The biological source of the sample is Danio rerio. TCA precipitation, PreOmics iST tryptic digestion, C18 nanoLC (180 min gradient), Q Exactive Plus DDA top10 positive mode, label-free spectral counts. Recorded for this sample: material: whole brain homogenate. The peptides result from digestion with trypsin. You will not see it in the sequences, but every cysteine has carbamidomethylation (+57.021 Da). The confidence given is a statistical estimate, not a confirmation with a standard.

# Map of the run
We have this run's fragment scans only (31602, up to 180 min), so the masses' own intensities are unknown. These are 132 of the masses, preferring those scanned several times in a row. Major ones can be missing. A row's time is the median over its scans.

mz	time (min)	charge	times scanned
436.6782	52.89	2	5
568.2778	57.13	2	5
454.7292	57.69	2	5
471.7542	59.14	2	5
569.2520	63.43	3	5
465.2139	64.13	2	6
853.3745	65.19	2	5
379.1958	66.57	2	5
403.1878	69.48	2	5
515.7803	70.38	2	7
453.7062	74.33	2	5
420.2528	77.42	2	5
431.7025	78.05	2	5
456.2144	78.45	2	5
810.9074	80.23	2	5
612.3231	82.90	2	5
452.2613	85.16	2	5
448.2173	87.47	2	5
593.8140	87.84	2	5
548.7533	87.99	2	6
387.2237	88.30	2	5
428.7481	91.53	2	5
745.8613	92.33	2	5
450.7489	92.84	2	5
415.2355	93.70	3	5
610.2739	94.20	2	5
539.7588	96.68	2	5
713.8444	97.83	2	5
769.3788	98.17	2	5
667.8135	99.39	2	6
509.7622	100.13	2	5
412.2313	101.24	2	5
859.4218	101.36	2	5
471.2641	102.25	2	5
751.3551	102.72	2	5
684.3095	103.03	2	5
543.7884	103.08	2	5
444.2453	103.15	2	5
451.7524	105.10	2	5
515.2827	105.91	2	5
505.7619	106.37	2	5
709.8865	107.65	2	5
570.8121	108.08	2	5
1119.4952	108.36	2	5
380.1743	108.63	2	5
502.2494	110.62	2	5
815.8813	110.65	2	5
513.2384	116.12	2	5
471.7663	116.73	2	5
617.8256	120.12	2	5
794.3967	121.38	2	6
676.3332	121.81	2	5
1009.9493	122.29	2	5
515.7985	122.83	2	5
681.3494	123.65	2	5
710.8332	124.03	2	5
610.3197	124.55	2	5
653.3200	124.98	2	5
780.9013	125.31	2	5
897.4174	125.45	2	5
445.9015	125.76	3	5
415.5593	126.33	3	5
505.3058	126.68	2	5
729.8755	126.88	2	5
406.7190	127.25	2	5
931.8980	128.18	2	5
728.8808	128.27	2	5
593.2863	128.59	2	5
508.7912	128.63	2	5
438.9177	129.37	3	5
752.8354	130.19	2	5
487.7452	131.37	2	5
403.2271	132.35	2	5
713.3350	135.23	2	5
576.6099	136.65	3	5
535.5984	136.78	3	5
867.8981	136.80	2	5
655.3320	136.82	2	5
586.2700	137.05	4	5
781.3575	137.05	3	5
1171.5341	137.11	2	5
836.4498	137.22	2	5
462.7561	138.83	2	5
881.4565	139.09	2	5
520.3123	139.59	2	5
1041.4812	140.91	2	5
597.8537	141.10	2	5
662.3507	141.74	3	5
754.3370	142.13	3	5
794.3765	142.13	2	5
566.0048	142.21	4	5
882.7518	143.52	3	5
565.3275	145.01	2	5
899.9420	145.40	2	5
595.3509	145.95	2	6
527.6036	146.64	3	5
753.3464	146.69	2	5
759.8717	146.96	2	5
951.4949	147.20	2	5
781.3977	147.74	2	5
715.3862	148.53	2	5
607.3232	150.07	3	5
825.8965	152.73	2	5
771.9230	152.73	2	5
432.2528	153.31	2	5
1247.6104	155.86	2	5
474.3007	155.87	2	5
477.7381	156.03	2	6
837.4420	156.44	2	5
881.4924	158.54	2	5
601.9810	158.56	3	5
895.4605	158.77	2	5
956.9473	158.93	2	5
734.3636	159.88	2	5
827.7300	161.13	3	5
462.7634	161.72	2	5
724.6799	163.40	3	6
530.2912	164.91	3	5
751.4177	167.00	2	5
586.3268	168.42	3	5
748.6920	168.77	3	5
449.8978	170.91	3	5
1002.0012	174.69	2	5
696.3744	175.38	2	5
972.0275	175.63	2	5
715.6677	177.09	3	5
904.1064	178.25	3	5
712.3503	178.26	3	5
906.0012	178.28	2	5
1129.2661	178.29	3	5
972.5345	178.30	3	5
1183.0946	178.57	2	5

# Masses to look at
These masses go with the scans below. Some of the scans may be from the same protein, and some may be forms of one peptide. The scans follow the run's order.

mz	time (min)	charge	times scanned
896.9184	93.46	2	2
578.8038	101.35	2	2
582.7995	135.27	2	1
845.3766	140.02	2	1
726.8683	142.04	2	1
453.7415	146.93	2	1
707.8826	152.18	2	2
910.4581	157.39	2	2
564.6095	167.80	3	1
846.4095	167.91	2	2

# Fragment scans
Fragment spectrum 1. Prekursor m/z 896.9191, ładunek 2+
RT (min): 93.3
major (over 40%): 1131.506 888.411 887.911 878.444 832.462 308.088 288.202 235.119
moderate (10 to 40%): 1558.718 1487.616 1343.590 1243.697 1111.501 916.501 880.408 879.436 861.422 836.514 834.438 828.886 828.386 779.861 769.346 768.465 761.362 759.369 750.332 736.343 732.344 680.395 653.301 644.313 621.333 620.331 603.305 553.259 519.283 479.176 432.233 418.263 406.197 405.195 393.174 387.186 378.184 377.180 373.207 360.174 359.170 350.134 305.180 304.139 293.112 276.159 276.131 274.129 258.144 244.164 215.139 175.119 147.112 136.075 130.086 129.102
Candidate peptides:
1. HPSKPDPSGECTPDLR (99%)
Ion assignments: 175.119 [y1], 288.202 [y2], 761.362 [y6], 1131.506 [y10], 1343.590 [y12], 736.343 [y13(2+)], 1558.718 [y14], 779.861 [y14(2+)], 828.386 [y15(2+)], 235.119 [b2], 759.369 [b7], 304.139 [b3-H2O], 432.233 [b4-H2O], 644.313 [b6-H2O], 1487.616 [b14-H2O], 887.911 [prec-H2O(2+)], 888.411 [prec-NH3(2+)], 828.886 [y15(2+)+i]

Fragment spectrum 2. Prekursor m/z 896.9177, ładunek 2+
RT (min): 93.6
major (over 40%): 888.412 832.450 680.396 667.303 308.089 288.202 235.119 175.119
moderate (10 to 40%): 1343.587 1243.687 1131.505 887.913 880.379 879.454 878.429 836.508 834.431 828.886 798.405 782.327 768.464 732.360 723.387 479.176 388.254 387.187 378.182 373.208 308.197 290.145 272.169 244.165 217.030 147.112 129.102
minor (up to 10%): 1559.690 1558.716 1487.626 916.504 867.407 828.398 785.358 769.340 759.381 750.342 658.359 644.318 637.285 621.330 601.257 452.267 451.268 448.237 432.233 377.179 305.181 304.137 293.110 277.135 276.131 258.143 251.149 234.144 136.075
Same precursor as scan 1 and at about the same time. Recurring here: scan 1's b2, b7, y1, y2, y10, y12, y14 and y15(2+).
Candidate peptides:
1. HPSKPDPSGECTPDLR (90%)
Ion assignments: 175.119 [y1], 288.202 [y2], 1131.505 [y10], 1343.587 [y12], 1558.716 [y14], 828.398 [y15(2+)], 235.119 [b2], 759.381 [b7], 304.137 [b3-H2O], 432.233 [b4-H2O], 644.318 [b6-H2O], 1487.626 [b14-H2O], 887.913 [prec-H2O(2+)], 888.412 [prec-NH3(2+)]

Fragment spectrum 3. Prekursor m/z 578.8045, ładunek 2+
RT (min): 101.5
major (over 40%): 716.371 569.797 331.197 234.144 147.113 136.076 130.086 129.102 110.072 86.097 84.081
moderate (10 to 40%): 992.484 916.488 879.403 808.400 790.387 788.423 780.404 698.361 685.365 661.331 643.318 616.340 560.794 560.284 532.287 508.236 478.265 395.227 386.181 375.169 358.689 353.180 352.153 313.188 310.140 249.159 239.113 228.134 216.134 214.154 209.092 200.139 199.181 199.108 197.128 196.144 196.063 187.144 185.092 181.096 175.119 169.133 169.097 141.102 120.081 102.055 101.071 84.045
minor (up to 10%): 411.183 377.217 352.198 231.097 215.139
Candidate peptides:
1. EPTIHTFPSK (99%)
Ion assignments: 147.113 [y1], 234.144 [y2], 331.197 [y3], 478.265 [y4], 716.371 [y6], 358.689 [y6(2+)], 129.102 [y1-H2O], 130.086 [y1-NH3], 216.134 [y2-H2O], 313.188 [y3-H2O], 698.361 [y6-H2O], 209.092 [b2-H2O], 310.140 [b3-H2O], 560.284 [b5-H2O], 661.331 [b6-H2O], 808.400 [b7-H2O], 992.484 [b9-H2O], 102.055 [a1], 199.108 [a2], 569.797 [prec-H2O(2+)], 185.092 [int. PS], 187.144 [int. TI-CO], 197.128 [int. TI-H2O], 215.139 [int. TI], 239.113 [int. HT], 352.198 [int. TIH], 386.181 [int. HTF], 84.045 [E-H2O immonium], 84.081 [K-NH3 immonium], 86.097 [L/I immonium], 110.072 [H immonium], 120.081 [F immonium]

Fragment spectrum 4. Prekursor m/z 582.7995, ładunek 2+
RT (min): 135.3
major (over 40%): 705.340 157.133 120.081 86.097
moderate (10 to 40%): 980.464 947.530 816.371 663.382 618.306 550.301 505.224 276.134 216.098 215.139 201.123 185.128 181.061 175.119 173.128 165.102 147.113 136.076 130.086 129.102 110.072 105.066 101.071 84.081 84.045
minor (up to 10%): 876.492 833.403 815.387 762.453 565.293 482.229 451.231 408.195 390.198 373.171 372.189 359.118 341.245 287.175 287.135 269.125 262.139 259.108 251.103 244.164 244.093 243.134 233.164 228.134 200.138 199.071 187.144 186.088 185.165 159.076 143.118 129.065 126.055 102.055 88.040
Candidate peptides:
1. ALFQSIDQDK (99%)
Ion assignments: 147.113 [y1], 262.139 [y2], 390.198 [y3], 505.224 [y4], 618.306 [y5], 705.340 [y6], 833.403 [y7], 980.464 [y8], 185.128 [b2], 129.102 [y1-H2O], 130.086 [y1-NH3], 372.189 [y3-H2O], 373.171 [y3-NH3], 815.387 [y7-H2O], 816.371 [y7-NH3], 408.195 [y7-H2O(2+)], 482.229 [y8-NH3(2+)], 157.133 [a2], 173.128 [int. SI-CO], 201.123 [int. SI], 216.098 [int. QS], 244.093 [int. DQ], 276.134 [int. FQ], 359.118 [int. DQD], 84.045 [Q-NH3 immonium], 84.081 [K-NH3 immonium], 86.097 [L/I immonium], 88.040 [D immonium], 101.071 [Q immonium], 120.081 [F immonium]

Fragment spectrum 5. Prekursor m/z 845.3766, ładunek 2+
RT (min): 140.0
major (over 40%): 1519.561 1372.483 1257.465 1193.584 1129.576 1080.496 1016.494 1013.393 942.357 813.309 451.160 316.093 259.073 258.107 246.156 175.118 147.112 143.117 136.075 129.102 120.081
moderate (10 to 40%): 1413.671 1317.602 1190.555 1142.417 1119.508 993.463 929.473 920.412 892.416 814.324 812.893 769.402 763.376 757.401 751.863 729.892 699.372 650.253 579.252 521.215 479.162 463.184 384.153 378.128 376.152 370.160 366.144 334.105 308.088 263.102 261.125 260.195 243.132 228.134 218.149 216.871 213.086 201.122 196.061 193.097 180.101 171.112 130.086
Candidate peptides:
1. EM(ox)GYLSTEALQEM(ox)R (99%)
Ion assignments: 175.118 [y1], 579.252 [y4], 763.376 [y6], 892.416 [y7], 993.463 [y8], 1080.496 [y9], 1193.584 [y10], 1413.671 [y12], 334.105 [b3], 699.372 [y6-CH4SO], 1016.494 [y9-CH4SO], 1129.576 [y10-CH4SO], 213.086 [b2-CH4SO], 259.073 [b2-H2O], 316.093 [b3-H2O], 479.162 [b4-H2O], 136.075 [Y immonium]

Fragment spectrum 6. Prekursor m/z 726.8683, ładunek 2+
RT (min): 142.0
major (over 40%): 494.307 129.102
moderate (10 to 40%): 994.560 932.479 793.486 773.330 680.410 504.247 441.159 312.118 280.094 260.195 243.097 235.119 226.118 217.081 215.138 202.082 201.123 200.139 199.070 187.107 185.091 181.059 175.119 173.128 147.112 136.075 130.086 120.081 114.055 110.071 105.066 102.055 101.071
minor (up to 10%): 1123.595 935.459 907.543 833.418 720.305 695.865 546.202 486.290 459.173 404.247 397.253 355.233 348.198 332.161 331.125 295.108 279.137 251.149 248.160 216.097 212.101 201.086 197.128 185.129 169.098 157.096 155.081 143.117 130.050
Candidate peptides:
1. (ac)-AESESNISVPHLK (99%)
Ion assignments: 147.112 [y1], 260.195 [y2], 397.253 [y3], 494.307 [y4], 680.410 [y6], 793.486 [y7], 907.543 [y8], 994.560 [y9], 1123.595 [y10], 114.055 [b1], 243.097 [b2], 459.173 [b4], 546.202 [b5], 773.330 [b7], 129.102 [y1-H2O], 130.086 [y1-NH3], 312.118 [b3-H2O], 441.159 [b4-H2O], 169.098 [int. SV-H2O], 173.128 [int. IS-CO], 187.107 [int. SV], 197.128 [int. VP], 199.070 [int. ES-H2O], 201.123 [int. IS], 202.082 [int. SN], 217.081 [int. ES], 235.119 [int. PH], 251.149 [int. HL], 331.125 [int. ESN], 102.055 [E immonium], 110.071 [H immonium]

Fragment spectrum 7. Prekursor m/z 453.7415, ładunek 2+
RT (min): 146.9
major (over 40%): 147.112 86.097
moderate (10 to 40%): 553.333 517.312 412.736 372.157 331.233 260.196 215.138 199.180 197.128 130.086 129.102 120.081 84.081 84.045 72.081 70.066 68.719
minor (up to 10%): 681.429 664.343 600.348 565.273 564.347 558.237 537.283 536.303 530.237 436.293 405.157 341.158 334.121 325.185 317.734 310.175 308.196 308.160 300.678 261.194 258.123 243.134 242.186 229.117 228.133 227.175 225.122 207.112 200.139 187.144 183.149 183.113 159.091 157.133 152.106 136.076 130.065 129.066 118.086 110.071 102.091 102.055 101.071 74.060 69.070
Candidate peptides:
1. ELM(ox)WALK (99%)
Ion assignments: 147.112 [y1], 260.196 [y2], 331.233 [y3], 517.312 [y4], 664.343 [y5], 243.134 [b2], 129.102 [y1-H2O], 130.086 [y1-NH3], 242.186 [y2-H2O], 600.348 [y5-CH4SO], 225.122 [b2-H2O], 372.157 [b3-H2O], 558.237 [b4-H2O], 102.055 [a1], 215.138 [a2], 258.123 [int. WA], 334.121 [int. M(ox)W], 405.157 [int. M(ox)WA], 84.045 [E-H2O immonium], 84.081 [K-NH3 immonium], 86.097 [L/I immonium], 159.091 [W immonium]

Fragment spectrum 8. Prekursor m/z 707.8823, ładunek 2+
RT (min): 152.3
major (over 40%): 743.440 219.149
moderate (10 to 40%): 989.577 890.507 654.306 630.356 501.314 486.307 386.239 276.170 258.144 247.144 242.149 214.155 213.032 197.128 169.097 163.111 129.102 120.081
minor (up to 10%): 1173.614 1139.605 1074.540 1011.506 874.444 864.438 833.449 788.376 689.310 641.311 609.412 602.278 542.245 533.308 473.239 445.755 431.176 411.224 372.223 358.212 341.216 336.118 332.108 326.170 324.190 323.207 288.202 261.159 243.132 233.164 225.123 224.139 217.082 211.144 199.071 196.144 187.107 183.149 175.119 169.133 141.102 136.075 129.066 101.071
Candidate peptides:
1. QIVSEDPLFKPAA (99%)
Ion assignments: 258.144 [y3], 386.239 [y4], 533.308 [y5], 743.440 [y7], 372.223 [y7(2+)], 1074.540 [y10], 1173.614 [y11], 242.149 [b2], 341.216 [b3], 224.139 [b2-H2O], 225.123 [b2-NH3], 323.207 [b3-H2O], 324.190 [b3-NH3], 411.224 [b4-NH3], 654.306 [b6-H2O], 864.438 [b8-H2O], 1011.506 [b9-H2O], 1139.605 [b10-H2O], 101.071 [a1], 214.155 [a2], 141.102 [int. PA-CO], 169.097 [int. PA], 183.149 [int. PL-CO], 187.107 [int. VS], 199.071 [int. SE-H2O], 211.144 [int. PL], 217.082 [int. SE], 233.164 [int. LF-CO], 261.159 [int. LF], 276.170 [int. FK], 326.170 [int. DPL], 332.108 [int. SED], 358.212 [int. PLF], 431.176 [int. VSED], 473.239 [int. DPLF], 486.307 [int. PLFK], 120.081 [F immonium]

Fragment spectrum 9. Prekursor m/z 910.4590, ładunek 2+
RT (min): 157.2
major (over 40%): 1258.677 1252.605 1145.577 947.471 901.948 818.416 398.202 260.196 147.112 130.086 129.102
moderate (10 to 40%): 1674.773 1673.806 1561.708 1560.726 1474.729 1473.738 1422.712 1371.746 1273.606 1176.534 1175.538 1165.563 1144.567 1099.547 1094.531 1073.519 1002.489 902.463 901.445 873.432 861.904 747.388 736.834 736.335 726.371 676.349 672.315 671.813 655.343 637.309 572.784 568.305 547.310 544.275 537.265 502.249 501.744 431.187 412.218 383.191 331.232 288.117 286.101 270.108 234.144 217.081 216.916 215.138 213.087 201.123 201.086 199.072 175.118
Candidate peptides:
1. KGPDGLSAFEAAESEAIK (99%)
Ion assignments: 147.112 [y1], 260.196 [y2], 331.232 [y3], 547.310 [y5], 676.349 [y6], 747.388 [y7], 818.416 [y8], 947.471 [y9], 1094.531 [y10], 1165.563 [y11], 1252.605 [y12], 1422.712 [y14], 398.202 [b4], 568.305 [b6], 655.343 [b7], 726.371 [b8], 873.432 [b9], 1002.489 [b10], 501.744 [b10(2+)], 1073.519 [b11], 537.265 [b11(2+)], 1144.567 [b12], 572.784 [b12(2+)], 1273.606 [b13], 637.309 [b13(2+)], 1560.726 [b16], 1673.806 [b17], 129.102 [y1-H2O], 130.086 [y1-NH3], 1674.773 [y17-NH3], 671.813 [b14-H2O(2+)], 672.315 [b14-NH3(2+)], 736.335 [b15-H2O(2+)], 736.834 [b15-NH3(2+)], 901.445 [prec-H2O(2+)], 901.948 [prec-NH3(2+)], 199.072 [int. ES-H2O], 201.086 [int. EA], 201.123 [int. LS], 213.087 [int. PD], 217.081 [int. ES], 270.108 [int. GPD], 288.117 [int. AES], 383.191 [int. PDGL], 502.249 [b10(2+)+i]

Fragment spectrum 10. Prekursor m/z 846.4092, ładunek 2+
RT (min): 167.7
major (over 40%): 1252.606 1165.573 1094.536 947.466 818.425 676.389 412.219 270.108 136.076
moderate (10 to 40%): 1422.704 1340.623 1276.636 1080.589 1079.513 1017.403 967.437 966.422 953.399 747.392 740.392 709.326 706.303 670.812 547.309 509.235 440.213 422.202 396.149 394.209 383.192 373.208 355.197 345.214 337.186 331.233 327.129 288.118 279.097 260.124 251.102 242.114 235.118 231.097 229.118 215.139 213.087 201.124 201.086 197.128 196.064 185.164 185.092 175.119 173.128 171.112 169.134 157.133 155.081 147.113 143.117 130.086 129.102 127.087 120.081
Compared with scan 9, the neutral mass is about 128.10 Da lighter. The peaks in common include that scan's y5, y7, y8, y9, y10, y11, y12 and y14. Moved by the same mass: that scan's b4 to 270.108 (b3 here), b6 to 440.213 (b5 here).
Candidate peptides:
1. GPDGLSAFEAAESEAIK (99%)
Ion assignments: 147.113 [y1], 331.233 [y3], 547.309 [y5], 747.392 [y7], 818.425 [y8], 947.466 [y9], 1094.536 [y10], 1165.573 [y11], 1252.606 [y12], 1422.704 [y14], 155.081 [b2], 270.108 [b3], 327.129 [b4], 440.213 [b5], 129.102 [y1-H2O], 130.086 [y1-NH3], 422.202 [b5-H2O], 509.235 [b6-H2O], 127.087 [a2], 242.114 [a3], 412.219 [a5], 143.117 [int. GL-CO], 171.112 [int. GL], 173.128 [int. LS-CO], 185.092 [int. PD-CO], 201.086 [int. EA], 201.124 [int. LS], 213.087 [int. PD], 288.118 [int. AES], 383.192 [int. PDGL], 120.081 [F immonium]

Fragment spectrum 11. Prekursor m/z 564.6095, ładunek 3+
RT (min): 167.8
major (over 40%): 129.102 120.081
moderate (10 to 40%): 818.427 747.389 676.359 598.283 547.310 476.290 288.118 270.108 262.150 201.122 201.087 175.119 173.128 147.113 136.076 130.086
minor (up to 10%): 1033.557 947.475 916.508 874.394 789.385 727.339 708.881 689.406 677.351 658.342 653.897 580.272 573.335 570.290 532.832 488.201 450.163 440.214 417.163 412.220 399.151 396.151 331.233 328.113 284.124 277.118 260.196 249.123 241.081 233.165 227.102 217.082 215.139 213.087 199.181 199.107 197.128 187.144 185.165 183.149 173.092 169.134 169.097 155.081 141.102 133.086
The same neutral mass as scan 10, at another charge and at about the same time. Shared peaks include scan 10's b3, b5, y1, y3, y5, y7, y8 and y9.
Candidate peptides:
1. GPDGLSAFEAAESEAIK (99%)
Ion assignments: 147.113 [y1], 260.196 [y2], 331.233 [y3], 547.310 [y5], 676.359 [y6], 747.389 [y7], 818.427 [y8], 947.475 [y9], 155.081 [b2], 270.108 [b3], 440.214 [b5], 598.283 [b7], 874.394 [b9], 129.102 [y1-H2O], 130.086 [y1-NH3], 658.342 [y6-H2O], 580.272 [b7-H2O], 727.339 [b8-H2O], 412.220 [a5], 570.290 [a7], 173.092 [int. EA-CO], 173.128 [int. LS-CO], 201.087 [int. EA], 201.122 [int. LS], 213.087 [int. PD], 217.082 [int. ES], 249.123 [int. FE-CO], 277.118 [int. FE], 288.118 [int. AES], 417.163 [int. AESE], 120.081 [F immonium]

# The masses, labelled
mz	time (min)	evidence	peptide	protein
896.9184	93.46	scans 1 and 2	HPSKPDPSGECTPDLR	rbbp4
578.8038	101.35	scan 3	EPTIHTFPSK	fetub
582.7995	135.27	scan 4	ALFQSIDQDK	phf24
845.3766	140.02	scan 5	EM(ox)GYLSTEALQEM(ox)R	phf24
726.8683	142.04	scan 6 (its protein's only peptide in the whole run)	(ac)-AESESNISVPHLK	gbe1b (rests on one peptide)
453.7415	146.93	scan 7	ELM(ox)WALK	mtpn
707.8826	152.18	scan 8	QIVSEDPLFKPAA	fetub
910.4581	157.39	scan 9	KGPDGLSAFEAAESEAIK	mtpn
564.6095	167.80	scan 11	GPDGLSAFEAAESEAIK	mtpn
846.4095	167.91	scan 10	GPDGLSAFEAAESEAIK	mtpn

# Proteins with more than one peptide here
- Scans 3 and 8: 2 peptides of Fetuin B (fetub, E7FE90). These scans cover residues 460-469 and 487-499 of its 499 residues.
- Scans 4 and 5: 2 peptides of PHD finger protein 24 isoform X1 (phf24, A0A8M9QKZ1). These scans cover residues 171-184 and 309-318 of its 421 residues.
- Scans 7, 9, 10 and 11: 3 peptides of Myotrophin (mtpn, Q7T2B9). These scans cover residues 5-11 and 97-114 of its 118 residues.